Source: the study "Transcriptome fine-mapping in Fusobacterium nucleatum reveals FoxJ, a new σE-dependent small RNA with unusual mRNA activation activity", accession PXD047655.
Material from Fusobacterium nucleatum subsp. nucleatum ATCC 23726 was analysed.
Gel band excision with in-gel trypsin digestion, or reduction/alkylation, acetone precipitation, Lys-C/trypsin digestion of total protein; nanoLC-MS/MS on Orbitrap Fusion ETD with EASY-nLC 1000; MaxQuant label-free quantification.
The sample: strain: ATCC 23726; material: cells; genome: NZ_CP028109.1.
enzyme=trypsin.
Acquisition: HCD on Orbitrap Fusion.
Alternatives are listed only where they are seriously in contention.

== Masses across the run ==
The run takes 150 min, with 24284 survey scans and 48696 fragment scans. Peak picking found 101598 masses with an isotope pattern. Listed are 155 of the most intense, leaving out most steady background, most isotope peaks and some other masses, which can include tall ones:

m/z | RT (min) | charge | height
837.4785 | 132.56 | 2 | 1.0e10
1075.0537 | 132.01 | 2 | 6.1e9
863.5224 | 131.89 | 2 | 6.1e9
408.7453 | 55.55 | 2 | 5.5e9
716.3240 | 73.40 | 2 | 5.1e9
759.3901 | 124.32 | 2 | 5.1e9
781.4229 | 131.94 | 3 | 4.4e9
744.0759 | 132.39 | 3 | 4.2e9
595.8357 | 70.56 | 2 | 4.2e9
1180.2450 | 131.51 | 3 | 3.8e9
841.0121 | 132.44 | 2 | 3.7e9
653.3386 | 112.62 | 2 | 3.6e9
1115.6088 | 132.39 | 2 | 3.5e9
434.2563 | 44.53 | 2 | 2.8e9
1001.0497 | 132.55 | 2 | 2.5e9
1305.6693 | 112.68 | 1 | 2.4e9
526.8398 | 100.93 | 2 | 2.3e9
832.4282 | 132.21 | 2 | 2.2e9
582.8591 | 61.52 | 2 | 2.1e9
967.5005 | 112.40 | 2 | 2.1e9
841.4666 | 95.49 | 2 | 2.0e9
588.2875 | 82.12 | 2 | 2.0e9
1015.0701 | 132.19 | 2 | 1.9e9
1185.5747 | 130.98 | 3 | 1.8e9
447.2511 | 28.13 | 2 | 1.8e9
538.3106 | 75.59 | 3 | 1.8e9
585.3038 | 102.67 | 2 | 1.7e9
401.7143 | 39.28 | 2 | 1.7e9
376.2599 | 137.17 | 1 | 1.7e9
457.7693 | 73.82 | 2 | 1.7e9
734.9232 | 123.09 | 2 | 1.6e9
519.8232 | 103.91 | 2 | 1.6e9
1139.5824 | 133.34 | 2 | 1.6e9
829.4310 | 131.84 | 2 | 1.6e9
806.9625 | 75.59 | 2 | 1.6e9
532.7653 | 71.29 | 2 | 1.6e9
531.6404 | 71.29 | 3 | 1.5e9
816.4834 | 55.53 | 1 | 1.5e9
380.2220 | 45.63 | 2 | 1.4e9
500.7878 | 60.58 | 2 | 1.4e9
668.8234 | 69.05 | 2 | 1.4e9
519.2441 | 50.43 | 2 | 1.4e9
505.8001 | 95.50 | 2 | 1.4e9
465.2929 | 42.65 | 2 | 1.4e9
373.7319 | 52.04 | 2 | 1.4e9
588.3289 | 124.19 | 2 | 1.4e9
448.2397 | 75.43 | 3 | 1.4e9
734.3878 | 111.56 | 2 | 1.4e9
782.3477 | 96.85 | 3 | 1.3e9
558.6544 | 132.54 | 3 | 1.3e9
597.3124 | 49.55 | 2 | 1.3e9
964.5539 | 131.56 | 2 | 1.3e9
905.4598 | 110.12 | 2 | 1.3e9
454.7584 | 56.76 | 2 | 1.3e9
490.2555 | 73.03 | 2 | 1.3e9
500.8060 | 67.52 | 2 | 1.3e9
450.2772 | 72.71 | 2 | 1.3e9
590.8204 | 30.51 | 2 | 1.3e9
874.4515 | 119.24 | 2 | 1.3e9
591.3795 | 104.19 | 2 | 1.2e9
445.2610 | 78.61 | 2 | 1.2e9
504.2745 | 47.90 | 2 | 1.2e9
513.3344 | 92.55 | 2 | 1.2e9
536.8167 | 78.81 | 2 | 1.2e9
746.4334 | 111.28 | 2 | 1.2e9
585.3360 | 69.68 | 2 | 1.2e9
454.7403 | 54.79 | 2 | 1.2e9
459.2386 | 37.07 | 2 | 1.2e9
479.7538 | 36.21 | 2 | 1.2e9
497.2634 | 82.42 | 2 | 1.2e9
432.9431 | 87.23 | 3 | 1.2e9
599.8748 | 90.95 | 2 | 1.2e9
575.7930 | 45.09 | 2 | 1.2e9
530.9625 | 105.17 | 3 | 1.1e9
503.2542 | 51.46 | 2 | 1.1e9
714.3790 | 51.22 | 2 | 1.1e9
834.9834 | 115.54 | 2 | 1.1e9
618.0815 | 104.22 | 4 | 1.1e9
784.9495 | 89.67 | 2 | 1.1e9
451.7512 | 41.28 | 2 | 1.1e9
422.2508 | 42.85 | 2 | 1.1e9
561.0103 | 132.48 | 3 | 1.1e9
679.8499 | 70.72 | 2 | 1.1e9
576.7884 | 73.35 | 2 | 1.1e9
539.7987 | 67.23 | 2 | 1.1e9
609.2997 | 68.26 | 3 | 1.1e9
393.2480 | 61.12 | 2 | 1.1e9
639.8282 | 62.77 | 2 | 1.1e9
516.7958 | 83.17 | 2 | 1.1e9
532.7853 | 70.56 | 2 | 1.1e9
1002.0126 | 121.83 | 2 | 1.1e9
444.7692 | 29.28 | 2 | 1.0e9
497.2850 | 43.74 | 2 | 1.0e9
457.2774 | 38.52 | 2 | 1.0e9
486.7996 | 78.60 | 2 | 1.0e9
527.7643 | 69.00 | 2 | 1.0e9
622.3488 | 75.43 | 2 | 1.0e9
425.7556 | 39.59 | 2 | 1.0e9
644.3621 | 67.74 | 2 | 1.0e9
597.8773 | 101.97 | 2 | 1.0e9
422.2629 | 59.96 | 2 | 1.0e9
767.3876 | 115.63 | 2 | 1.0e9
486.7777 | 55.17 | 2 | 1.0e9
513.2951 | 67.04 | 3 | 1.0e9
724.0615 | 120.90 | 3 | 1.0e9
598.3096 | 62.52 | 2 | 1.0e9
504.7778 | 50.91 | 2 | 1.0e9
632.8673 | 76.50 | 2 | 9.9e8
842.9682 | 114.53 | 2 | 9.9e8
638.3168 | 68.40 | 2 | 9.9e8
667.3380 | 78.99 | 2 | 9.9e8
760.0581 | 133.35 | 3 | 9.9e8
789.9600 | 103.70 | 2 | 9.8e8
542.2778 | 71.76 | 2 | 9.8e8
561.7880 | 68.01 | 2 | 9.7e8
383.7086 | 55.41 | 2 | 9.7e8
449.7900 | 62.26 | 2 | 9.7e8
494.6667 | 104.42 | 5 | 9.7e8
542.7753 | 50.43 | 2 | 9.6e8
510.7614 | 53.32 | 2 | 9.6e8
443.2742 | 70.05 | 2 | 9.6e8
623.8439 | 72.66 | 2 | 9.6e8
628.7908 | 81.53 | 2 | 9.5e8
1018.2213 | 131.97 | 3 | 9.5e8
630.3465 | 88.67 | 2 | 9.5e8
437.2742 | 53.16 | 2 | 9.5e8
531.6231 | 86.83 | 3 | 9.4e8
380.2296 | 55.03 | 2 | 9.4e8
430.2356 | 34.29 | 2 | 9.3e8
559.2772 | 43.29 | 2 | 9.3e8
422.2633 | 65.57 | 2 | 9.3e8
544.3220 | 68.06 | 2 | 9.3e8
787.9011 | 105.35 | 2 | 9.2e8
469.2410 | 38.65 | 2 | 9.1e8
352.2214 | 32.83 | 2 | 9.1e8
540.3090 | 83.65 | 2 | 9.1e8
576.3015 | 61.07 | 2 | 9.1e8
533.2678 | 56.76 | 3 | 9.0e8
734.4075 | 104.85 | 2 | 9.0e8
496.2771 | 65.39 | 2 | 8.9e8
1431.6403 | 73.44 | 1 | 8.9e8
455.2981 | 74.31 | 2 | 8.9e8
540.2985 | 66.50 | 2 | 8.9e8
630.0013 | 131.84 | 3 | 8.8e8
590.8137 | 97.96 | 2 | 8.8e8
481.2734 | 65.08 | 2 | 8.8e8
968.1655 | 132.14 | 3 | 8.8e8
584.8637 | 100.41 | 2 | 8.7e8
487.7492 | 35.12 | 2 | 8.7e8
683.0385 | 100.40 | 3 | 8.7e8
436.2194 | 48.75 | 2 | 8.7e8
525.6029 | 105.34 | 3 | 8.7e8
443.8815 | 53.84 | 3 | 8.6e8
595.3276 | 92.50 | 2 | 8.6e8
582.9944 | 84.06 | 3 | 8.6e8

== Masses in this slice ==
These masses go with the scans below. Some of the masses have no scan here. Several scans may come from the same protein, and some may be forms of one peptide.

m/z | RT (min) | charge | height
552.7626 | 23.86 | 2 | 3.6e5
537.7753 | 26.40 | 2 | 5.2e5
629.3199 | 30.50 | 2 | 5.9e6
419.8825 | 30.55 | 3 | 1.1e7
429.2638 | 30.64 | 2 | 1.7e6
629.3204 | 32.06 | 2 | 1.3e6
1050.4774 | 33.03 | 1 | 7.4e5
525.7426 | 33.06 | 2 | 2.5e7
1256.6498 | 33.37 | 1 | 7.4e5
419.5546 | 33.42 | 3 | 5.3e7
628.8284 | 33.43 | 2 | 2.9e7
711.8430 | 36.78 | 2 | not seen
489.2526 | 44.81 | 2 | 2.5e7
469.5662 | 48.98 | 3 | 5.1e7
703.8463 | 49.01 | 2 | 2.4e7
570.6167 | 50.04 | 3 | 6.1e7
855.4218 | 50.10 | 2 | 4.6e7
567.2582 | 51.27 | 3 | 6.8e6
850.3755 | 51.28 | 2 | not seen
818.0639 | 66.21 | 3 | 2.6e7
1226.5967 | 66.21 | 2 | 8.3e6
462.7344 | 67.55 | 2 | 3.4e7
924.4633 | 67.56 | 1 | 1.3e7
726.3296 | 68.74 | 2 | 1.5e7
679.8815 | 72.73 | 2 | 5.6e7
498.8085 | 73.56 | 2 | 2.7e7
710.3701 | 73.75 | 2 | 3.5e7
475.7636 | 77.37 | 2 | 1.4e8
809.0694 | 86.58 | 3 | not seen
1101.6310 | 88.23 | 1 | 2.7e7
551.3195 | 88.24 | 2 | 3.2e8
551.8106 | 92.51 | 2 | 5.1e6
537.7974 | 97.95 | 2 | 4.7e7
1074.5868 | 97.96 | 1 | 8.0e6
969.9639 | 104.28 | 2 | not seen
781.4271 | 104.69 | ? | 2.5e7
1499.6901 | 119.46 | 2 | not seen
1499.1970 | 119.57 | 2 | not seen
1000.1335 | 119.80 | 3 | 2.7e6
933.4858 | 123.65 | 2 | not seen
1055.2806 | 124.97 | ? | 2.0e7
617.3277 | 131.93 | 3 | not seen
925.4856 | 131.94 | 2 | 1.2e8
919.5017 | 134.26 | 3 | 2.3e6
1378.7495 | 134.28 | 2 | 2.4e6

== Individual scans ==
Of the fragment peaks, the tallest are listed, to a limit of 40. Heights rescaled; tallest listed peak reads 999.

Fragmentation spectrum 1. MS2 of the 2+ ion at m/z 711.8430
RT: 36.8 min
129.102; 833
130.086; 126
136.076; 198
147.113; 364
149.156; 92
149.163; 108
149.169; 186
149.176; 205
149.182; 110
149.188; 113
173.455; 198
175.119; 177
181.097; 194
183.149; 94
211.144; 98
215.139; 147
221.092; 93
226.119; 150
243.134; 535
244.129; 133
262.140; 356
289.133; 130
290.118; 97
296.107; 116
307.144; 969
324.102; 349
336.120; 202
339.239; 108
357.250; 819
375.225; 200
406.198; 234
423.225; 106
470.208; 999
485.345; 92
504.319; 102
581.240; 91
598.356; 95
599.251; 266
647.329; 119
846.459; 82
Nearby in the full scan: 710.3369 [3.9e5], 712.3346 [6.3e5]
Fragment annotation:
y1 147.113
y2 262.140
y3 375.225
y7 846.459
y1-18 129.102
y1-17 130.086
y2-18 244.129
Peptide call: ADDKM[Oxidation]DDIKLDK (probable, 90%)
Protein: Elongation factor P (efp, Q8R5X5)

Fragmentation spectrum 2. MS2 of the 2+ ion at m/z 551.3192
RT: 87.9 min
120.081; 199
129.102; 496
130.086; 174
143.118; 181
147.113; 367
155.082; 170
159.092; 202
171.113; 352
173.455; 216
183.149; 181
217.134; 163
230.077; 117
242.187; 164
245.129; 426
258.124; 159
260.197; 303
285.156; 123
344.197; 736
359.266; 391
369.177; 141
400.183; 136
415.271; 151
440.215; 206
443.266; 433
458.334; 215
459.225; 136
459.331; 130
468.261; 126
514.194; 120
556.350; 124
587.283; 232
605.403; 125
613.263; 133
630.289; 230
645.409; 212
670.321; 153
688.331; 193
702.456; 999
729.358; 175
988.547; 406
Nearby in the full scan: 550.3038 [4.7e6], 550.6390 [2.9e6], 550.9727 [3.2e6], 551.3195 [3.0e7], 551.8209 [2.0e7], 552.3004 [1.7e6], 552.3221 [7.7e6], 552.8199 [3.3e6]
Fragment annotation:
y1 147.113
y2 260.197
y3 359.266
y4 458.334
y5 605.403
y6 702.456
y9 988.547
b2 171.113
b3 285.156
b4 400.183
y1-18 129.102
y1-17 130.086
y2-18 242.187
a2 143.118
internal PF-28 217.134
internal ND 230.077
internal PF 245.129
internal PFV 344.197
internal PFVV 443.266
internal DPFV 459.225
internal PFVVL 556.350
Imm-F 120.081
Peptide call: IGNDPFVVLK (confident, 99%)
Protein: Elongation factor P (efp, Q8R5X5)

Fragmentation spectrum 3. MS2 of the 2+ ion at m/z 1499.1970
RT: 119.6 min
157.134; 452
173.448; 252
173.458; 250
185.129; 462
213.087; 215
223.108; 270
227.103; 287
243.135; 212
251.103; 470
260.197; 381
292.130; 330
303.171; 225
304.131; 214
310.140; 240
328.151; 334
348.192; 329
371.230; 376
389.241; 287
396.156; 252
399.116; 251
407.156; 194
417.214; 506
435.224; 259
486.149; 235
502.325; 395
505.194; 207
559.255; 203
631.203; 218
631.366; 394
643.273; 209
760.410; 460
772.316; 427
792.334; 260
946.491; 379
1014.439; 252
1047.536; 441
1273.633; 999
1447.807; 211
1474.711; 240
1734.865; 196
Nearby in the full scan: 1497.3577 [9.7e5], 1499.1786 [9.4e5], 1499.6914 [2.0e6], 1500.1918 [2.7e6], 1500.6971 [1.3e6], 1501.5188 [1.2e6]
Fragment annotation:
y2 260.197
y3 389.241
y4 502.325
y5 631.366
y6 760.410
y7 946.491
y8 1047.536
y10 1273.633
y12 1474.711
y14 1734.865
b2 185.129
b3 348.192
b4 435.224
y3-18 371.230
b4-18 417.214
a2 157.134
internal YS-28 223.108
internal PE 227.103
internal EI 243.135
internal YS 251.103
internal YQ 292.130
internal PET-18 310.140
internal PET 328.151
internal PETWE 643.273
internal PETWEE 772.316
Peptide call: AIYSYQNGDSYIFSNPETWEEIELK as its M+1 isotope (likely, 80%); AIYSYQN[Deamidated]GDSYIFSNPETWEEIELK (unlikely, 20%)
The 1 Da shift has two readings: isotope or deamidation.
Protein: Elongation factor P (efp, Q8R5X5)

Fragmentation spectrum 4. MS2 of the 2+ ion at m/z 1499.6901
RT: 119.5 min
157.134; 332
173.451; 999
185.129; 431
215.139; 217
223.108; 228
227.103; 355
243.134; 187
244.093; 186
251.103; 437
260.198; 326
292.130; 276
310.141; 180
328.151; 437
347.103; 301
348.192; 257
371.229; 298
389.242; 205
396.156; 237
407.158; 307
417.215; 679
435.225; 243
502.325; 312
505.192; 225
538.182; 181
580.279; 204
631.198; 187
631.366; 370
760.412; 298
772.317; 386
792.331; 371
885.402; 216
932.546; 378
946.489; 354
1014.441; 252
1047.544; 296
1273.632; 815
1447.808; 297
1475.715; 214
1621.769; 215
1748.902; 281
Fragment annotation:
y2 260.198
y3 389.242
y4 502.325
y5 631.366
y6 760.412
y7 946.489
y8 1047.544
y10 1273.632
y13 1621.769
b2 185.129
b3 348.192
b4 435.225
y3-18 371.229
b4-18 417.215
b5-18 580.279
a2 157.134
internal EI-28 215.139
internal YS-28 223.108
internal PE 227.103
internal EI 243.134
internal QN[Deamidated] 244.093
internal YS 251.103
internal YQ 292.130
internal PET-18 310.141
internal PET 328.151
internal YQN[Deamidated] 407.158
internal PETWEE 772.317
Peptide call: AIYSYQN[Deamidated]GDSYIFSNPETWEEIELK as its M+1 isotope (likely, 75%); AIYSYQNGDSYIFSN[Deamidated]PETWEEIELK as its M+1 isotope (unlikely, 5%)
Protein: Elongation factor P (efp, Q8R5X5)

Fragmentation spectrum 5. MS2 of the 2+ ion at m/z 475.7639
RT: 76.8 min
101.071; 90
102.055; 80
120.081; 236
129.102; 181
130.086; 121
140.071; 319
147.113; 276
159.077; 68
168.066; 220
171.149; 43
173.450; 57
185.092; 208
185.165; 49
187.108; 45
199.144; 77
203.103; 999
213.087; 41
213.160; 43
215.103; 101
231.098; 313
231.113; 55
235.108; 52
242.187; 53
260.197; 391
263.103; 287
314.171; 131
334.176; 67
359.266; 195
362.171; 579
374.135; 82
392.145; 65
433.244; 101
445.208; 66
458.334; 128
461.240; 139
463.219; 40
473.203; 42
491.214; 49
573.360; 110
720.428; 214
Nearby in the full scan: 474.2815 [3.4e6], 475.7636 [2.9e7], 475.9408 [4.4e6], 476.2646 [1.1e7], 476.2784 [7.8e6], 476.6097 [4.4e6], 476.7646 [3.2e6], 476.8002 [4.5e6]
Fragment annotation:
y1 147.113
y2 260.197
y3 359.266
y4 458.334
y5 573.360
y6 720.428
b2 231.098
y1-18 129.102
y1-17 130.086
y2-18 242.187
b2-18 213.087
a2 203.103
internal VV-28 171.149
internal VL-28 185.165
internal DV-28 187.108
internal VV 199.144
internal VL 213.160
internal DV 215.103
internal FD-28 235.108
internal FD 263.103
internal DVV 314.171
internal FDV 362.171
internal EFD-18 374.135
internal EFD 392.145
internal FDVV 461.240
internal EFDV 491.214
Imm-E 102.055
Imm-F 120.081
Peptide call: TEFDVVLK (confident, 99%)
Protein: Large ribosomal subunit protein bL12 (rplL, Q8RHI5)

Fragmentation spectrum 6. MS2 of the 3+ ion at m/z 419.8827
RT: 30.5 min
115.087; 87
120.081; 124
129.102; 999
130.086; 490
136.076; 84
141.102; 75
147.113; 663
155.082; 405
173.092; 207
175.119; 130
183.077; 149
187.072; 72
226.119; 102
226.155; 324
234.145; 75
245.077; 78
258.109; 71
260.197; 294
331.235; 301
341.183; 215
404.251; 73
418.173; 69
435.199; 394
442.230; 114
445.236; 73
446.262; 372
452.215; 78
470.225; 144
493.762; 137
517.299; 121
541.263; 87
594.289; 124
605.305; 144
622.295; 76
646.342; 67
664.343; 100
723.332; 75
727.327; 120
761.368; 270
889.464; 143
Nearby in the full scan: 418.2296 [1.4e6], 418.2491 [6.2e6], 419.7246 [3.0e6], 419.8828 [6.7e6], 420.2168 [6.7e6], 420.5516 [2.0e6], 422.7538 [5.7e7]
Fragment annotation:
y1 147.113
y2 260.197
y3 331.235
y4 446.262
y5 517.299
y6 646.342
y7 761.368
y8 889.464
y8^2 445.236
y9^2 493.762
y1-18 129.102
y1-17 130.086
b2-18 183.077
b6-18 594.289
b7-18 723.332
a2 173.092
internal AN[Deamidated] 187.072
internal PK 226.155
internal DE 245.077
internal AN[Deamidated]A 258.109
internal PKD 341.183
internal PKDE 470.225
internal PKDEA 541.263
Peptide call: EAAPKDEAN[Deamidated]AIK (confident, 99%)
Protein: Large ribosomal subunit protein bL12 (rplL, Q8RHI5)

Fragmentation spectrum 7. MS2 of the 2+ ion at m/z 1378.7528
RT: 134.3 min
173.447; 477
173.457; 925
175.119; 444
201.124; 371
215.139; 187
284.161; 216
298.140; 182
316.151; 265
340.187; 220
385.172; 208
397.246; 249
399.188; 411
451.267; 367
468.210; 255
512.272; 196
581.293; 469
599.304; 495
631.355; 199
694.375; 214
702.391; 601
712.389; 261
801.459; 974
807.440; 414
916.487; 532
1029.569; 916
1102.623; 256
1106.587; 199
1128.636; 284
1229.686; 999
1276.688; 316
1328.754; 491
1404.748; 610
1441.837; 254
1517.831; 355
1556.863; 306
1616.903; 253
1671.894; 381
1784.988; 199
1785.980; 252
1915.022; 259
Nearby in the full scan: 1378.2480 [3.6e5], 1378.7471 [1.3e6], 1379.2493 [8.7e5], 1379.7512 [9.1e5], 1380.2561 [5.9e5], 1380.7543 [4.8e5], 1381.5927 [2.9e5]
Fragment annotation:
y1 175.119
y5 631.355
y6 702.391
y7 801.459
y8 916.487
y9 1029.569
y10 1128.636
y11 1229.686
y12 1328.754
y13 1441.837
y14 1556.863
y15 1671.894
y16 1784.988
b2 201.124
b3 316.151
b3-18 298.140
b4-18 385.172
b6-18 599.304
b7-18 712.389
internal LT 215.139
y16 isotope 1785.980
Peptide call: SLDSLTILELDDLVTVLDVANTLQR (confident, 99%)
Protein: DNA integrity scanning protein DisA (disA, Q8RGW9)

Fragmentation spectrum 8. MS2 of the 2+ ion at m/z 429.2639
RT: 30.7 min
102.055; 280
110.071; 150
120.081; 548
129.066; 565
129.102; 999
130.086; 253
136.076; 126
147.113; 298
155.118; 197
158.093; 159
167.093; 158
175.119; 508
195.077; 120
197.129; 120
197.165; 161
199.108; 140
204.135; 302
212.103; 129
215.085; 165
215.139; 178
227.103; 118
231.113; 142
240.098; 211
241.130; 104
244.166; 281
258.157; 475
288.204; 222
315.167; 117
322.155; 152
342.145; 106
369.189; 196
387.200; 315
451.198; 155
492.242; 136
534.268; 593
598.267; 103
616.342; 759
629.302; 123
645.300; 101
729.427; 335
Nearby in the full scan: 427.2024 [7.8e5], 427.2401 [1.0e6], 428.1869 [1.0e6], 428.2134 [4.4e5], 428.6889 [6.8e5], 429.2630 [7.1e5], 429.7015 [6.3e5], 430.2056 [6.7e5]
Fragment annotation:
y1 175.119
y2 288.204
y5 616.342
y6 729.427
y1-17 158.093
Imm-E 102.055
Peptide call: KIAQELR (confident, 98%)
Protein: Elongation factor P (efp, Q8R5X5)

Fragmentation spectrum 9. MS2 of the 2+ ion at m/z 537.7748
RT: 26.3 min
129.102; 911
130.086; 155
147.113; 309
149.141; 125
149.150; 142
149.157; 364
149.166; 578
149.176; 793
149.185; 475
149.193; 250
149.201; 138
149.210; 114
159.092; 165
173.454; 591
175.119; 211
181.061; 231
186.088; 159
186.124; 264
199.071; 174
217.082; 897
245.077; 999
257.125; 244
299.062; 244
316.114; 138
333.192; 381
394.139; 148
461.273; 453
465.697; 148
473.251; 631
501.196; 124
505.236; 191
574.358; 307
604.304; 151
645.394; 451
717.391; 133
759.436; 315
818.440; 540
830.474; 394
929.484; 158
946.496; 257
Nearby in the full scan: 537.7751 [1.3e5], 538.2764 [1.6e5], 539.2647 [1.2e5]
Fragment annotation:
y1 147.113
y3 461.273
y4 574.358
y5 645.394
y6 759.436
y7 830.474
b2 245.077
b3 316.114
b5 501.196
y1-18 129.102
y1-17 130.086
a2 217.082
internal ANA 257.125
Peptide call: DEANAIK[Carbamidomethyl]EK (possible, 60%); DEANAIKE[Carbamidomethyl]K (unlikely, 15%)
Localization is not certain.
Protein: Large ribosomal subunit protein bL12 (rplL, Q8RHI5), if the peptide is right

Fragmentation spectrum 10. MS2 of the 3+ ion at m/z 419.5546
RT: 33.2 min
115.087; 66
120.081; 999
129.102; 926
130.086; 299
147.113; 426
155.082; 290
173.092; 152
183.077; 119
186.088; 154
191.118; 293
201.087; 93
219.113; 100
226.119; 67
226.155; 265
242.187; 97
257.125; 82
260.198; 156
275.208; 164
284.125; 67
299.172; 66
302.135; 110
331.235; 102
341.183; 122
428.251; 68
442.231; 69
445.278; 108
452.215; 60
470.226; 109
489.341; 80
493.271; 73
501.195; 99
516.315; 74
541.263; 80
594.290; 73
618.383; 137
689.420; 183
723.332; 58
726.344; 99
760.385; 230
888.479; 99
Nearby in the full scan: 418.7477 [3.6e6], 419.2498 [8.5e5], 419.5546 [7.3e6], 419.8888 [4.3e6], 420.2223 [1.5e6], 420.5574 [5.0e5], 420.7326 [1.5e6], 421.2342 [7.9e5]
Relative to scan 6, the neutral mass is about 0.98 Da lighter. Shared peaks include that scan's y1, y2 and y3. Moved by the same mass, divided by the ion's charge: scan 6's y4 to 445.278, y5 to 516.315, y7 to 760.385, y8 to 888.479, y9^2 to 493.271.
Fragment annotation:
y1 147.113
y2 260.198
y3 331.235
y4 445.278
y5 516.315
y7 760.385
y8 888.479
y9^2 493.271
b2 201.087
y1-18 129.102
y1-17 130.086
y2-18 242.187
y4-17 428.251
b2-18 183.077
b6-18 594.290
b7-18 723.332
a2 173.092
internal ANA 257.125
internal NAI 299.172
internal PKD 341.183
internal PKDE 470.226
internal PKDEA 541.263
Peptide call: EAAPKDEANAIK (confident, 99%)
Protein: Large ribosomal subunit protein bL12 (rplL, Q8RHI5)

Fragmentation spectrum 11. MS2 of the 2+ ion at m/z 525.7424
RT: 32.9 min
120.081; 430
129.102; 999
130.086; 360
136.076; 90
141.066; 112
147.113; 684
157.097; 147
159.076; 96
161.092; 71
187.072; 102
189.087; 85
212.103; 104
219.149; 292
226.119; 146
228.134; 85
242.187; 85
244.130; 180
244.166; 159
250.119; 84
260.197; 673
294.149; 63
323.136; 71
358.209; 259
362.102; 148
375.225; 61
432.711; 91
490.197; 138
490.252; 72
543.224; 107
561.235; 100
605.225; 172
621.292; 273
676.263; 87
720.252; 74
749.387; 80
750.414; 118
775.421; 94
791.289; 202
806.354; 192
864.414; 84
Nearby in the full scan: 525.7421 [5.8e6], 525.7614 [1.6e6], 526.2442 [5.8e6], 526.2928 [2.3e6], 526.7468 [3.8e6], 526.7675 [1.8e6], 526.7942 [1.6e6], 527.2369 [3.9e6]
Fragment annotation:
y1 147.113
y2 260.197
y3 375.225
y4 490.252
y5 621.292
y6 749.387
y7 864.414
y7^2 432.711
b2 187.072
b5 561.235
b6 676.263
b7 791.289
y1-18 129.102
y1-17 130.086
y2-18 242.187
b5-18 543.224
a2 159.076
internal DK 244.130
internal MDD 362.102
internal DDKM 490.197
Peptide call: ADDKMDDIK (confident, 99%)
Protein: Elongation factor P (efp, Q8R5X5)

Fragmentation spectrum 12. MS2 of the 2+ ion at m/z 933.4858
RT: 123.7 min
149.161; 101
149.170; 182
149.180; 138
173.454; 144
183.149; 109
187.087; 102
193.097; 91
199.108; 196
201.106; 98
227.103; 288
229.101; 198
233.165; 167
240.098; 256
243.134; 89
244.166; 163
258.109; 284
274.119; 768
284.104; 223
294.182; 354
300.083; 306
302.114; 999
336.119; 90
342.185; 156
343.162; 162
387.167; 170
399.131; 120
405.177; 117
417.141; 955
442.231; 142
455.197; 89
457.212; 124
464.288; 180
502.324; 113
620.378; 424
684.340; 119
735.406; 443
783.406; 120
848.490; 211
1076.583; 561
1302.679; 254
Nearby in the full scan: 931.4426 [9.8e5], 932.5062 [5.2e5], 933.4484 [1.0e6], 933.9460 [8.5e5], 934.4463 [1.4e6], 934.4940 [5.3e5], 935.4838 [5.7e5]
Fragment annotation:
y4 502.324
b2 258.109
b3 405.177
b2-18 240.098
b3-18 387.167
Peptide call: EQFIADLEAM[Oxidation]TVLELK (possible, 60%)
Protein: Large ribosomal subunit protein bL12 (rplL, Q8RHI5), if the peptide is right

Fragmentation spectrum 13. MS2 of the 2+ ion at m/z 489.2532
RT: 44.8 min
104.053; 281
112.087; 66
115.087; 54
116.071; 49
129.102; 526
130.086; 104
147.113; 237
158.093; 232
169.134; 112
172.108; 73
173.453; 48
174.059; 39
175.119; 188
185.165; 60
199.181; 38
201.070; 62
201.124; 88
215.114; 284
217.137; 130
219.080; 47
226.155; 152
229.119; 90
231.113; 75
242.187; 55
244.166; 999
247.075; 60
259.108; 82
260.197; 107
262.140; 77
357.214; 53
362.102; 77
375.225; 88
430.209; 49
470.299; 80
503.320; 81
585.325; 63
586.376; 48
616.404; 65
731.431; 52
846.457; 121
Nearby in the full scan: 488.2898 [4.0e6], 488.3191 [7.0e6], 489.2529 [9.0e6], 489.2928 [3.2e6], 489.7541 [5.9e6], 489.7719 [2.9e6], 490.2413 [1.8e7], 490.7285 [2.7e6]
Against scan 1, the neutral mass is about 445.18 Da lighter. Shared peaks include scan 1's y1, y2, y3 and y7.
Fragment annotation:
y1 147.113
y2 262.140
y3 375.225
y4 503.320
y5 616.404
y6 731.431
y7 846.457
b2 247.075
b3 362.102
y1-18 129.102
y1-17 130.086
y3-18 357.214
a2 219.080
internal DIKL 470.299
Imm-M 104.053
Peptide call: MDDIKLDK (confident, 99%)
Protein: Elongation factor P (efp, Q8R5X5)

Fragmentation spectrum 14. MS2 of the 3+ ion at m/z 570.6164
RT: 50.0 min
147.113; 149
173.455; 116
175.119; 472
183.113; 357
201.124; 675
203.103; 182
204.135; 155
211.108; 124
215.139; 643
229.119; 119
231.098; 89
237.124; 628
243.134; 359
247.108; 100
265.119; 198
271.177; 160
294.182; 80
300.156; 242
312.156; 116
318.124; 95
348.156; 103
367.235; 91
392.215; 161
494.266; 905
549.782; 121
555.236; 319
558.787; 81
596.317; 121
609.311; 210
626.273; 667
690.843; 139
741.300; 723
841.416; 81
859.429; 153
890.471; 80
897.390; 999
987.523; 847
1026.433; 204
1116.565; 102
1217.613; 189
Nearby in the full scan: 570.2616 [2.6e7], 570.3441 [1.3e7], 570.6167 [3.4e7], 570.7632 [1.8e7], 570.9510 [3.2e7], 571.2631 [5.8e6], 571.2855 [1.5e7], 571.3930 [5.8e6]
Fragment annotation:
y1 147.113
y2 204.135
y4 392.215
y9 890.471
y10 987.523
y10^2 494.266
y11 1116.565
y11^2 558.787
y12 1217.613
y12^2 609.311
y13^2 690.843
b2 229.119
y11-18^2 549.782
b2-18 211.108
b3-18 312.156
a2 201.124
internal PGLRGD 596.317
Peptide call: EVTYTEPGLRGDTSGK (confident, 99%)
Protein: Elongation factor P (efp, Q8R5X5)

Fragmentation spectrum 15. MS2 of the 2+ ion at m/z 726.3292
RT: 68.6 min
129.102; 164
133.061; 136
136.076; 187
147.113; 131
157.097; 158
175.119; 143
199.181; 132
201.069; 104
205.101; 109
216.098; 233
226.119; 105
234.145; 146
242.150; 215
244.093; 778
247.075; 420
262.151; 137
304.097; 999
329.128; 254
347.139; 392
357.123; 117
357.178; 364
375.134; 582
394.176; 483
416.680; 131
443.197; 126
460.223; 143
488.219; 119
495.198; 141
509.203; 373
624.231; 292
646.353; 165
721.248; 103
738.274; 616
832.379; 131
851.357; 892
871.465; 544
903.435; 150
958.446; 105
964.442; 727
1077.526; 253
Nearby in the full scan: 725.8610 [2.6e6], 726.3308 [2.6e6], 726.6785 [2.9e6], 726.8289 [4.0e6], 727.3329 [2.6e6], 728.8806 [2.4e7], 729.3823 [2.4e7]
Fragment annotation:
y1 147.113
y2 234.145
y3 394.176
y4 509.203
y5 624.231
y6 738.274
y7 851.357
y8 964.442
y9 1077.526
b2 247.075
b3 304.097
b4 375.134
b5 488.219
y1-18 129.102
y6-17 721.248
b4-18 357.123
a4 347.139
a5 460.223
internal GAI 242.150
internal DGA 244.093
internal DGAI 357.178
Peptide call: MDGAIILNDDC[Carbamidomethyl]SK (confident, 99%)
Protein: DNA integrity scanning protein DisA (disA, Q8RGW9)

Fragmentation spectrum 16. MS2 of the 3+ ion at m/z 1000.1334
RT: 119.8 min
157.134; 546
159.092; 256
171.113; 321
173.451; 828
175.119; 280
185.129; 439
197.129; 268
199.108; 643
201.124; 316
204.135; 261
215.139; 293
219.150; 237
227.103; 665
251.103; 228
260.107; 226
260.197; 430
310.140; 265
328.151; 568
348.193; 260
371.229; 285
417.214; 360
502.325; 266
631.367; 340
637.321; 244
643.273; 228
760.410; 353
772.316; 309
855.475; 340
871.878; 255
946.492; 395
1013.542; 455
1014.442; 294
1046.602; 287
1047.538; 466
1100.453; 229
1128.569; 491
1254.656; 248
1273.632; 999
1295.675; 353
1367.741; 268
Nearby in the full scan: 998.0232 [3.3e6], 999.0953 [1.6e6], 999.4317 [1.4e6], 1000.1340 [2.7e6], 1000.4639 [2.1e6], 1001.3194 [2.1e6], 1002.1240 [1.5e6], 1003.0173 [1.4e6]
Fragment annotation:
y2 260.197
y4 502.325
y5 631.367
y6 760.410
y7 946.492
y8 1047.538
y10 1273.632
y10^2 637.321
b2 185.129
b3 348.193
b10 1100.453
y3-18 371.229
b4-18 417.214
a2 157.134
internal PET-18 310.140
internal PET 328.151
internal PETWE 643.273
internal PETWEE 772.316
Imm-W 159.092
Peptide call: AIYSYQN[Deamidated]GDSYIFSNPETWEEIELK as its M+1 isotope (likely, 75%); AIYSYQNGDSYIFSNPETWEEIELK as its M+2 isotope (unlikely, 10%)
The 1 Da shift has two readings: isotope or deamidation.
Protein: Elongation factor P (efp, Q8R5X5)

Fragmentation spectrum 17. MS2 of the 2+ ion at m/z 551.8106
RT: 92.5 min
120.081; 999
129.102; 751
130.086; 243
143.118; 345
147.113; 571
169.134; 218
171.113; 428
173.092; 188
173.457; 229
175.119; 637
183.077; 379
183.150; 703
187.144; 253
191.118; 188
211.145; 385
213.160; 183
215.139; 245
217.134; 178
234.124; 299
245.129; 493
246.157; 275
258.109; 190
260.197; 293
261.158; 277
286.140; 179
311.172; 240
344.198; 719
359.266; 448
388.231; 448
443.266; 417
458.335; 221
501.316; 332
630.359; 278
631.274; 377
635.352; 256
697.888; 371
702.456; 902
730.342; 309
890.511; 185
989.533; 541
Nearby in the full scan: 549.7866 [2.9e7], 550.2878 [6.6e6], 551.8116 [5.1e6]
Compared with scan 2, this peptide measures about 0.98 Da heavier. The peaks in common include scan 2's b2, y1, y2, y3, y4 and y6. Shifted by that mass: scan 2's b3 to 286.140, y9 to 989.533.
Fragment annotation:
y1 147.113
y2 260.197
y3 359.266
y4 458.335
y6 702.456
y9 989.533
b2 171.113
b3 286.140
y1-18 129.102
y1-17 130.086
a2 143.118
internal PFV 344.198
internal PFVV 443.266
Imm-F 120.081
Peptide call: IGN[Deamidated]DPFVVLK (confident, 99%)
Protein: Elongation factor P (efp, Q8R5X5)

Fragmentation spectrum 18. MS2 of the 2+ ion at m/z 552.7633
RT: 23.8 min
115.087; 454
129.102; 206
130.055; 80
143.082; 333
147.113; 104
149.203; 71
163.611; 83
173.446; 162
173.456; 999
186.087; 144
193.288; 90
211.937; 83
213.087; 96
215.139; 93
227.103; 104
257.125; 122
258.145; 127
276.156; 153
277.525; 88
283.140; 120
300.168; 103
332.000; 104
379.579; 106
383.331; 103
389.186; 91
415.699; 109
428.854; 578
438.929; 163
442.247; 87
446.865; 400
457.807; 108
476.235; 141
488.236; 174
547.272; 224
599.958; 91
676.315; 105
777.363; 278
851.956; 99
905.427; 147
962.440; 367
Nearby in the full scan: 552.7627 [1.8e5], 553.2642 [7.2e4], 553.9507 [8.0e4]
Fragment annotation:
y1 147.113
y2 276.156
y4 476.235
y5 547.272
y6 676.315
y7 777.363
y7^2 389.186
y9 905.427
y10 962.440
b2 143.082
b4 257.125
y1-18 129.102
y2-18 258.145
y8-18^2 415.699
a2 115.087
internal AGG 186.087
Peptide call: AAGGATEAAEEK (confident, 99%)
Protein: Large ribosomal subunit protein bL12 (rplL, Q8RHI5)

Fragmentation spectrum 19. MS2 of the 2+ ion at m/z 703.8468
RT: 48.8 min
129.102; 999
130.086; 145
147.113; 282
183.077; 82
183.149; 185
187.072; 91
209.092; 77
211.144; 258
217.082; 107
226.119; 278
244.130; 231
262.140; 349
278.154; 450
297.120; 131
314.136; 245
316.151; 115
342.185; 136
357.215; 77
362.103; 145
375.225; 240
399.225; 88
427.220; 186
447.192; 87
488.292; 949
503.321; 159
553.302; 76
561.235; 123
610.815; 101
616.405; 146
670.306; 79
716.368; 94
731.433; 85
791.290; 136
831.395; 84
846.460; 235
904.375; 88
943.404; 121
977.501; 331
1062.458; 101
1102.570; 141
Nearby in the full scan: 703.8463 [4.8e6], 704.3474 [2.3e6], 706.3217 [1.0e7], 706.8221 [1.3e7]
Against scan 1, this peptide measures about 15.99 Da lighter. Recurring here: that scan's y1, y2, y3 and y7.
Fragment annotation:
y1 147.113
y2 262.140
y3 375.225
y4 503.321
y5 616.405
y6 731.433
y7 846.460
y8 977.501
y9^2 553.302
y10^2 610.815
b2 187.072
b5 561.235
b7 791.290
b8 904.375
y1-18 129.102
y1-17 130.086
y2-18 244.130
y3-18 357.215
internal MDD 362.103
Peptide call: ADDKMDDIKLDK (confident, 99%)
Protein: Elongation factor P (efp, Q8R5X5)

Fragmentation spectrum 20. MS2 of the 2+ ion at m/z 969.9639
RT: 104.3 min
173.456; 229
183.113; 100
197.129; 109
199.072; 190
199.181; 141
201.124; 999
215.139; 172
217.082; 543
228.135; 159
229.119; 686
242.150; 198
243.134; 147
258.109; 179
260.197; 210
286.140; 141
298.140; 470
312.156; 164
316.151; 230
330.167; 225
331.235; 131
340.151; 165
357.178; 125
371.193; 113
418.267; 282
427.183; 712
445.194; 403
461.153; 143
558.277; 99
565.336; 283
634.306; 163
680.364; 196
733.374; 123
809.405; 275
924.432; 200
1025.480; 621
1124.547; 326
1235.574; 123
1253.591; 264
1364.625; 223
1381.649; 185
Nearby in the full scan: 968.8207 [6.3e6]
Fragment annotation:
y2 260.197
y3 331.235
y4 418.267
y5 565.336
y6 680.364
y7 809.405
y8 924.432
y9 1025.480
y10 1124.547
y11 1253.591
y12 1381.649
b2 229.119
b3 316.151
b4 445.194
b5 558.277
y11-18 1235.574
y12-17 1364.625
b3-18 298.140
b4-18 427.183
a2 201.124
internal SE-18 199.072
internal EI-28 215.139
internal SE 217.082
internal IQ 242.150
internal EI 243.134
internal QE 258.109
internal ISE-18 312.156
internal ISE 330.167
internal QEV 357.178
internal EIQ 371.193
internal TDED 461.153
Peptide call: DISEIQEVTDEDFSAIK (confident, 99%)
Protein: DNA integrity scanning protein DisA (disA, Q8RGW9)

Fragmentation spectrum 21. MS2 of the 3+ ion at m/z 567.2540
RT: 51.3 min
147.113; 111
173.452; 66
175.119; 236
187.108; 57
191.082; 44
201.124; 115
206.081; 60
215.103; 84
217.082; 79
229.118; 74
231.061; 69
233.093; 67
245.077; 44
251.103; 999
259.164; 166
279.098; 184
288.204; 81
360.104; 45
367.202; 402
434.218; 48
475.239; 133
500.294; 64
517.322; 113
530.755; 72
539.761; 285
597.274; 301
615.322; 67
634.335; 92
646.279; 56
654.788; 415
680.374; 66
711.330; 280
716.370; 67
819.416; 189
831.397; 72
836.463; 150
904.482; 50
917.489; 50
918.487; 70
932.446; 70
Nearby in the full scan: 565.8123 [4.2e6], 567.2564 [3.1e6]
Fragment annotation:
y1 175.119
y4 517.322
y4^2 259.164
y6^2 367.202
y8^2 475.239
y9^2 539.761
y10^2 597.274
y11^2 654.788
y12^2 711.330
b2 279.098
y4-17 500.294
y5-17 615.322
y6-17 716.370
y7-17 831.397
y8-17 932.446
y9-18^2 530.755
y11-17^2 646.279
a2 251.103
internal SV 187.108
internal ID-28 201.124
internal TD 217.082
internal ID 229.118
internal DD 231.061
internal DE 245.077
internal DDE 360.104
Peptide call: DYIDDETDTDSVRR (confident, 99%)
Protein: DNA integrity scanning protein DisA (disA, Q8RGW9)
Likely also present: VDVGQTVVC[Carbamidomethyl]R/2 at m/z 566.79, with b2 215.103, y3 434.218, y5 634.335, y7 819.416, y8 918.487

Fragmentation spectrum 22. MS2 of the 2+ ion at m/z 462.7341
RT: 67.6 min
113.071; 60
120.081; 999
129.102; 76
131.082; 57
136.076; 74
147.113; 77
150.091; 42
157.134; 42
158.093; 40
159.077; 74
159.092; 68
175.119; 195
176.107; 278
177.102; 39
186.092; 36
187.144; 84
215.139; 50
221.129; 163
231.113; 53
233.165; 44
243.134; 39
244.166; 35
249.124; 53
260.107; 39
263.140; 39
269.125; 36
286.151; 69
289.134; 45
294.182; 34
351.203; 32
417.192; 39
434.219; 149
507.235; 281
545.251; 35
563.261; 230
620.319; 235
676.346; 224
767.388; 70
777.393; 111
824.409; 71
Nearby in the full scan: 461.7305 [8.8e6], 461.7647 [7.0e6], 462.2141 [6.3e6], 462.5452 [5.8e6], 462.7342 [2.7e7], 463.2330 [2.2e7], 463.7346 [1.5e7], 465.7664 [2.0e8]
Fragment annotation:
y1 175.119
y3 434.219
y4 563.261
y5 676.346
y6 777.393
b2 249.124
y1-17 158.093
y2-17 286.151
y3-17 417.192
y4-18 545.251
b2-18 231.113
a2 221.129
internal TI-28 187.144
internal TI 215.139
internal IE 243.134
internal MQ 260.107
Imm-F 120.081
Peptide call: FTIEMQR (confident, 99%)
Protein: DNA integrity scanning protein DisA (disA, Q8RGW9)
Likely also present: TGFLSNMR/2 at m/z 463.23, with b2 159.077, y4 507.235, y5 620.319, y6 767.388, y7 824.409

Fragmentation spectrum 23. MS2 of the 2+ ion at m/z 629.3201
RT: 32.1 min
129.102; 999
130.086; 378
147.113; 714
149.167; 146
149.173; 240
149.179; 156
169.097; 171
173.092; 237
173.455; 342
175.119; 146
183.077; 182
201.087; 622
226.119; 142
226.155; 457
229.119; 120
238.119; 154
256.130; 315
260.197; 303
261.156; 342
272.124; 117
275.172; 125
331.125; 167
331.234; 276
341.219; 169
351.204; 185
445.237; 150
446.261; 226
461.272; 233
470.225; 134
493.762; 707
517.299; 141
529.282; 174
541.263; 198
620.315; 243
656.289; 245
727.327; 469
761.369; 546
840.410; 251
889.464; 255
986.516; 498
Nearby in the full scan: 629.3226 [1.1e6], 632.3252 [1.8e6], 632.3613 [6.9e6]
Same neutral mass as scan 6, in a different charge state, but 2 min later. Recurring here: scan 6's y2, y3, y4, y5, y7, y8, y8^2 and y9^2.
Fragment annotation:
y1 147.113
y2 260.197
y3 331.234
y4 446.261
y5 517.299
y7 761.369
y8 889.464
y8^2 445.237
y9 986.516
y9^2 493.762
y10^2 529.282
b2 201.087
b3 272.124
y1-18 129.102
y1-17 130.086
b2-18 183.077
a2 173.092
precursor-18^2 620.315
internal AP 169.097
internal PK 226.155
internal PKDE 470.225
internal PKDEA 541.263
internal PKDEAN[Deamidated] 656.289
Peptide call: EAAPKDEAN[Deamidated]AIK (confident, 98%)
Protein: Large ribosomal subunit protein bL12 (rplL, Q8RHI5)

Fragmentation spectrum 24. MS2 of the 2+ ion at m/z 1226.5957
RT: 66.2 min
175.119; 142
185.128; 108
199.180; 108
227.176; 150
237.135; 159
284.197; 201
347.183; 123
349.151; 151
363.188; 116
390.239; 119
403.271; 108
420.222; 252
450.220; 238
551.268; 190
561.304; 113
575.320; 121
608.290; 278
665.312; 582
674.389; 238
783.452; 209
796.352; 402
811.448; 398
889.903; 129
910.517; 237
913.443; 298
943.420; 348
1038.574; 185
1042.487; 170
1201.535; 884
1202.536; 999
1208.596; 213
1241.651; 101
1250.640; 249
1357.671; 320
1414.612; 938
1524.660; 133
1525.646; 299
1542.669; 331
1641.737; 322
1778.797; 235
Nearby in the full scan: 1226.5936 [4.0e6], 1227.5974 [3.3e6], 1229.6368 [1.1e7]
Fragment annotation:
y1 175.119
y4 420.222
y11 1202.536
y13 1414.612
y14 1542.669
y15 1641.737
y16 1778.797
y16^2 889.903
b2 227.176
b3 390.239
b5 575.320
b6 674.389
b7 811.448
b8 910.517
b9 1038.574
y14-18 1524.660
y14-17 1525.646
a2 199.180
a7 783.452
internal VH 237.135
internal YAN 349.151
Peptide call: ILYANVHVQPDNSYSTTESGTR (probable, 90%)
Protein: DNA integrity scanning protein DisA (disA, Q8RGW9)

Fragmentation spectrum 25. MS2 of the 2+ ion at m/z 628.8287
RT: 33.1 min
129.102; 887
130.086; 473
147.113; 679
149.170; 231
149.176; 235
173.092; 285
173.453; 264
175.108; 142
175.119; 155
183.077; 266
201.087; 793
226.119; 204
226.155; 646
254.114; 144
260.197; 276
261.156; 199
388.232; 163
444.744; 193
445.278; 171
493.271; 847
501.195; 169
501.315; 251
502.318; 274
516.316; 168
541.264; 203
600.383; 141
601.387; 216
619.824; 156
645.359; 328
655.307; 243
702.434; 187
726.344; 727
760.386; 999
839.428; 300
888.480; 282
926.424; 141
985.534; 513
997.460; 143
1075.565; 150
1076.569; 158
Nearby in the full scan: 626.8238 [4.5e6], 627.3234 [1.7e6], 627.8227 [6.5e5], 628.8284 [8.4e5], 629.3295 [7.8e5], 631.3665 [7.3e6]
The same neutral mass as scan 10, in a different charge state and at about the same time. Shared peaks include scan 10's b2, y1, y2, y4, y5, y7, y8 and y9^2.
Fragment annotation:
y1 147.113
y2 260.197
y4 445.278
y5 516.316
y6 645.359
y7 760.386
y8 888.480
y8^2 444.744
y9 985.534
y9^2 493.271
b2 201.087
b9 926.424
b10 997.460
y1-18 129.102
y1-17 130.086
b2-18 183.077
b3-18 254.114
a2 173.092
precursor-18^2 619.824
internal PK 226.155
internal PKDEA 541.264
internal PKDEAN 655.307
Peptide call: EAAPKDEANAIK (confident, 99%)
Protein: Large ribosomal subunit protein bL12 (rplL, Q8RHI5)

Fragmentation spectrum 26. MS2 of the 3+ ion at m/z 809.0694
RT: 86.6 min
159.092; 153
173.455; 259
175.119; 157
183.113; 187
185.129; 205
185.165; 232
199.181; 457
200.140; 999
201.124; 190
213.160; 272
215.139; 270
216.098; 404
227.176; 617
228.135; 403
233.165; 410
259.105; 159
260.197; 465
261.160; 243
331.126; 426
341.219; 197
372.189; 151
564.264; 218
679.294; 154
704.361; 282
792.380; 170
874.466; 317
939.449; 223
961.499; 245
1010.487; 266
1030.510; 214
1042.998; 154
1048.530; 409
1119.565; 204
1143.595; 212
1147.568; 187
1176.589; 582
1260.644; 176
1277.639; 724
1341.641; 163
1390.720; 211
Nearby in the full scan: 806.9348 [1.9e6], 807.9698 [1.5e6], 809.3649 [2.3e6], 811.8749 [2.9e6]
Fragment annotation:
y2 260.197
y11 1341.641
y19^2 1042.998
b2 228.135
b3 341.219
y21-17^2 1147.568
a2 200.140
internal SGN 259.105
internal ISGN 372.189
Peptide call: NLISGNISDAVYKADDKMDDIK (possible, 60%)
Protein: Elongation factor P (efp, Q8R5X5), if the peptide is right

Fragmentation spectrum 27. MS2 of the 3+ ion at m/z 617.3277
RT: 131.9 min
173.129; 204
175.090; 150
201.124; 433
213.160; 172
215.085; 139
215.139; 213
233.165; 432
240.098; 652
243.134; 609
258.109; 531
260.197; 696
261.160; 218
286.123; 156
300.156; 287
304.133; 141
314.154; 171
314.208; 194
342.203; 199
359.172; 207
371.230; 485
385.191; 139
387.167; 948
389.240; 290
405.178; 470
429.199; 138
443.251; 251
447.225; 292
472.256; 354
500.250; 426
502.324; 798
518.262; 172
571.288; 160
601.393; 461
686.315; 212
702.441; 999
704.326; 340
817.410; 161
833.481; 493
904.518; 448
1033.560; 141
Fragment annotation:
y2 260.197
y3 389.240
y4 502.324
y5 601.393
y6 702.441
y7 833.481
y8 904.518
y9 1033.560
b2 258.109
b3 405.178
b4 518.262
b6 704.326
b7 817.410
y3-18 371.230
b2-18 240.098
b3-18 387.167
b4-18 500.250
b5-18 571.288
b6-18 686.315
internal TV-28 173.129
internal TV 201.124
internal VL 213.160
internal LE-28 215.139
internal FI-28 233.165
internal LE 243.134
internal FI 261.160
internal AMT-18 286.123
internal IAD 300.156
internal AMT 304.133
internal TVL 314.208
internal VLE 342.203
internal ADLE 429.199
internal TVLE 443.251
internal FIAD 447.225
Peptide call: EQFIADLEAMTVLELK (confident, 99%)
Protein: Large ribosomal subunit protein bL12 (rplL, Q8RHI5)

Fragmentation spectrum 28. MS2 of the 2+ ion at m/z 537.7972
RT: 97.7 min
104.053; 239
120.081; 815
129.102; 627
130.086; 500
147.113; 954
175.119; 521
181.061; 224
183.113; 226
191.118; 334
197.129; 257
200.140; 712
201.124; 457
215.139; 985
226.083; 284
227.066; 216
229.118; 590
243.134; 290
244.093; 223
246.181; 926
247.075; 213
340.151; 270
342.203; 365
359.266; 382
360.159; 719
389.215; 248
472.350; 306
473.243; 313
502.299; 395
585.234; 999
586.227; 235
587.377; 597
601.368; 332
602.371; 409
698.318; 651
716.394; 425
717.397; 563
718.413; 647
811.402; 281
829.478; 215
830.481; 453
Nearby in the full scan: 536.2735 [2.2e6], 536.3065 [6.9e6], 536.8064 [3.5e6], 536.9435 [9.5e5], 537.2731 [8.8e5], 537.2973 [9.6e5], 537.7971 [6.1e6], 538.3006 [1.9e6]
Fragment annotation:
y1 147.113
y2 246.181
y3 359.266
y4 472.350
y5 587.377
y6 718.413
b2 244.093
y1-18 129.102
y1-17 130.086
b2-18 226.083
b2-17 227.066
b3-17 340.151
b5-18 585.234
b6-18 698.318
b7-18 811.402
internal DL-28 201.124
internal DL 229.118
internal MD 247.075
internal DII 342.203
internal DLM 360.159
internal LMDI 473.243
Imm-M 104.053
Peptide call: QDLMDIIVK (confident, 99%)
Protein: DNA integrity scanning protein DisA (disA, Q8RGW9)
Likely also present: ELLDVLVDR/2 at m/z 536.31, with y1 175.119, b2 243.134, y3 389.215, y4 502.299, y5 601.368, y6 716.394, y7 829.478

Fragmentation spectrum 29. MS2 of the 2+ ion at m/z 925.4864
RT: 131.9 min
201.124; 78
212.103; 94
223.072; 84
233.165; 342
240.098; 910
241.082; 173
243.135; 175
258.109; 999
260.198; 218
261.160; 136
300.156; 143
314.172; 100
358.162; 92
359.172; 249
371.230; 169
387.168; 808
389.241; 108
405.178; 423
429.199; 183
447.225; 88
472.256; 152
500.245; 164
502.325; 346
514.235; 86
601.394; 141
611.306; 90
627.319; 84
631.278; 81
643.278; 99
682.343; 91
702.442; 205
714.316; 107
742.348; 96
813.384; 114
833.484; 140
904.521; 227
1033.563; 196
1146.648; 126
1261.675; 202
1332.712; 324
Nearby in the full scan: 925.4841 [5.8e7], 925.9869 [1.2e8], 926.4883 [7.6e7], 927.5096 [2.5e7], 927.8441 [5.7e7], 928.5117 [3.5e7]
The same neutral mass as scan 27, in a different charge state and at about the same time. Shared peaks include that scan's y2, y3, y4, y5, y6, y7, y8 and y9.
Fragment annotation:
y2 260.198
y3 389.241
y4 502.325
y5 601.394
y6 702.442
y7 833.484
y8 904.521
y9 1033.563
y10 1146.648
y11 1261.675
y12 1332.712
b2 258.109
b3 405.178
y3-18 371.230
b2-18 240.098
b2-17 241.082
b3-18 387.168
internal TV 201.124
internal FI-28 233.165
internal LE 243.135
internal FI 261.160
internal IAD 300.156
internal LEA 314.172
internal DLE 358.162
internal ADLE 429.199
internal FIAD 447.225
Peptide call: EQFIADLEAMTVLELK (confident, 99%)
Protein: Large ribosomal subunit protein bL12 (rplL, Q8RHI5)

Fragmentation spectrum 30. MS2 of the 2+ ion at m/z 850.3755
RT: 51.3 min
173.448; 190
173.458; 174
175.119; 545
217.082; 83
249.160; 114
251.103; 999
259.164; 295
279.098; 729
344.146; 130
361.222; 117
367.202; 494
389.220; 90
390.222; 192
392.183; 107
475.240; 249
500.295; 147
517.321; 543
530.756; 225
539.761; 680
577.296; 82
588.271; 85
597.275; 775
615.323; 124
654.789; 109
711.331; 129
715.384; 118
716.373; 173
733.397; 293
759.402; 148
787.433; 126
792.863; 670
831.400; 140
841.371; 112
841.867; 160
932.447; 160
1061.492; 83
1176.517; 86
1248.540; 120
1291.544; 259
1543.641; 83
Same neutral mass as scan 21, at another charge and at about the same time. Shared peaks include that scan's b2, y1, y4, y8^2, y9^2, y10^2, y11^2 and y12^2.
Fragment annotation:
y1 175.119
y4 517.321
y6 733.397
y8^2 475.240
y9^2 539.761
y10^2 597.275
y11^2 654.789
y12^2 711.331
y13^2 792.863
b2 279.098
b3 392.183
y4-17 500.295
y5-17 615.323
y6-18 715.384
y6-17 716.373
y7-17 831.400
y8-17 932.447
y9-17 1061.492
y9-18^2 530.756
y10-17 1176.517
y10-18^2 588.271
y11-17 1291.544
a2 251.103
precursor-18^2 841.371
precursor-17^2 841.867
internal TD 217.082
internal IDD 344.146
Peptide call: DYIDDETDTDSVRR (confident, 99%)
Protein: DNA integrity scanning protein DisA (disA, Q8RGW9)

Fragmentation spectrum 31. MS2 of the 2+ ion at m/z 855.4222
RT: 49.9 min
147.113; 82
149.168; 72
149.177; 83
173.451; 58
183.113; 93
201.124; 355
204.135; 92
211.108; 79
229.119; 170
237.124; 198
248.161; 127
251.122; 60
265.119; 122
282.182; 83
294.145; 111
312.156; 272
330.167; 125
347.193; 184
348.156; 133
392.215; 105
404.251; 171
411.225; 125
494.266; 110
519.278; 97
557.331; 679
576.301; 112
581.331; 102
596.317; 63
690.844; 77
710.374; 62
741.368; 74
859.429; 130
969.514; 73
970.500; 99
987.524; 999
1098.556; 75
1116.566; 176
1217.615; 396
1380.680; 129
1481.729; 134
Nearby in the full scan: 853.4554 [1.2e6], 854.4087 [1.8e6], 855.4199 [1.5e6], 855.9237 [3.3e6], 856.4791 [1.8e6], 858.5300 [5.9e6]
Same neutral mass as scan 14, in a different charge state and at about the same time. Shared peaks include that scan's y1, y2, y4, y10, y10^2, y11, y12 and y13^2.
Fragment annotation:
y1 147.113
y2 204.135
y4 392.215
y10 987.524
y10^2 494.266
y11 1116.566
y12 1217.615
y13 1380.680
y13^2 690.844
y14 1481.729
y14^2 741.368
b2 229.119
b3 330.167
y10-18 969.514
y10-17 970.500
y11-18 1098.556
b2-18 211.108
b3-18 312.156
a2 201.124
internal TY-28 237.124
internal TY 265.119
internal PGLRGD 596.317
Peptide call: EVTYTEPGLRGDTSGK (confident, 99%)
Protein: Elongation factor P (efp, Q8R5X5)

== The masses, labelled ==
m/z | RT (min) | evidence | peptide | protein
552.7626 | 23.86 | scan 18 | AAGGATEAAEEK | rplL
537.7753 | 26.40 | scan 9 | DEANAIK[Carbamidomethyl]EK (uncertain) | rplL, if the peptide is right
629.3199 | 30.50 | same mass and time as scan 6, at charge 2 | EAAPKDEAN[Deamidated]AIK | rplL
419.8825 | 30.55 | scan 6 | EAAPKDEAN[Deamidated]AIK | rplL
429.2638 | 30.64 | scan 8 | KIAQELR | efp
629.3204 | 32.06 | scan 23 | EAAPKDEAN[Deamidated]AIK | rplL
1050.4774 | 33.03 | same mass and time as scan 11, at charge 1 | ADDKMDDIK | efp
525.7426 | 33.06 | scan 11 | ADDKMDDIK | efp
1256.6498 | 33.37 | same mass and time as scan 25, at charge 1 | EAAPKDEANAIK | rplL
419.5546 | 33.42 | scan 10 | EAAPKDEANAIK | rplL
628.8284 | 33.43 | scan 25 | EAAPKDEANAIK | rplL
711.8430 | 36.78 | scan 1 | ADDKM[Oxidation]DDIKLDK | efp
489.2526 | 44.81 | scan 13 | MDDIKLDK | efp
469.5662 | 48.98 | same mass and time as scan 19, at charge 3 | ADDKMDDIKLDK | efp
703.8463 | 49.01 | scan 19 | ADDKMDDIKLDK | efp
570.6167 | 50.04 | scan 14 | EVTYTEPGLRGDTSGK | efp
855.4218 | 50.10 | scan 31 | EVTYTEPGLRGDTSGK | efp
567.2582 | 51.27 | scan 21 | DYIDDETDTDSVRR | disA
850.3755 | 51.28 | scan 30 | DYIDDETDTDSVRR | disA
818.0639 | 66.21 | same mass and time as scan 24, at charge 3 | ILYANVHVQPDNSYSTTESGTR | disA
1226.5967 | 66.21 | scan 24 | ILYANVHVQPDNSYSTTESGTR | disA
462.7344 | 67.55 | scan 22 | FTIEMQR | disA
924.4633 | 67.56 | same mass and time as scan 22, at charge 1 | FTIEMQR | disA
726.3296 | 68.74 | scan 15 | MDGAIILNDDC[Carbamidomethyl]SK | disA
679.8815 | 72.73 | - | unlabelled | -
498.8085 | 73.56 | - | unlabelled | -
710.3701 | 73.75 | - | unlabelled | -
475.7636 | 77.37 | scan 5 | TEFDVVLK | rplL
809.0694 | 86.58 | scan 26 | NLISGNISDAVYKADDKMDDIK (uncertain) | efp, if the peptide is right
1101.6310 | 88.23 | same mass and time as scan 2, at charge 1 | IGNDPFVVLK | efp
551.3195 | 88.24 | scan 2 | IGNDPFVVLK | efp
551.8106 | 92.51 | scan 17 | IGN[Deamidated]DPFVVLK | efp
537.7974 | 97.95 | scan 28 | QDLMDIIVK | disA
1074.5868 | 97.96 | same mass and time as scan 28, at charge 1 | QDLMDIIVK | disA
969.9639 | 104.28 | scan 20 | DISEIQEVTDEDFSAIK | disA
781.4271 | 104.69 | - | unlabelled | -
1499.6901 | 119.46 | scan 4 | AIYSYQN[Deamidated]GDSYIFSNPETWEEIELK as its M+1 isotope (uncertain) | efp
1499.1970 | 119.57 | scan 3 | AIYSYQNGDSYIFSNPETWEEIELK as its M+1 isotope (uncertain) | efp
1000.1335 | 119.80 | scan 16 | AIYSYQN[Deamidated]GDSYIFSNPETWEEIELK as its M+1 isotope (uncertain) | efp
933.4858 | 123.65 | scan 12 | EQFIADLEAM[Oxidation]TVLELK (uncertain) | rplL, if the peptide is right
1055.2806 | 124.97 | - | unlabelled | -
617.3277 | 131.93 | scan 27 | EQFIADLEAMTVLELK | rplL
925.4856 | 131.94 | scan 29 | EQFIADLEAMTVLELK | rplL
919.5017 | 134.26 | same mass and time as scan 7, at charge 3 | SLDSLTILELDDLVTVLDVANTLQR | disA
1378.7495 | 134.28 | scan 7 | SLDSLTILELDDLVTVLDVANTLQR | disA

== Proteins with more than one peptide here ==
- Scans 1, 2, 3, 4, 8, 11, 13, 14, 16, 17, 19 and 31: 7 peptides of Elongation factor P (efp, Q8R5X5). These scans cover residues 2-8, 15-24, 56-67, 70-94 and 132-147 of its 187 residues. Scan 26 may belong here too.
- Scans 5, 6, 10, 18, 23, 25, 27 and 29: 4 peptides of Large ribosomal subunit protein bL12 (rplL, Q8RHI5). These scans cover residues 6-21, 43-62 and 98-109 of its 122 residues. Scans 9 and 12 may belong here too.
- Scans 7, 15, 20, 21, 22, 24, 28 and 30: 7 peptides of DNA integrity scanning protein DisA (disA, Q8RGW9). These scans cover residues 4-12, 68-102, 165-189, 235-248, 309-325 and 343-349 of its 349 residues.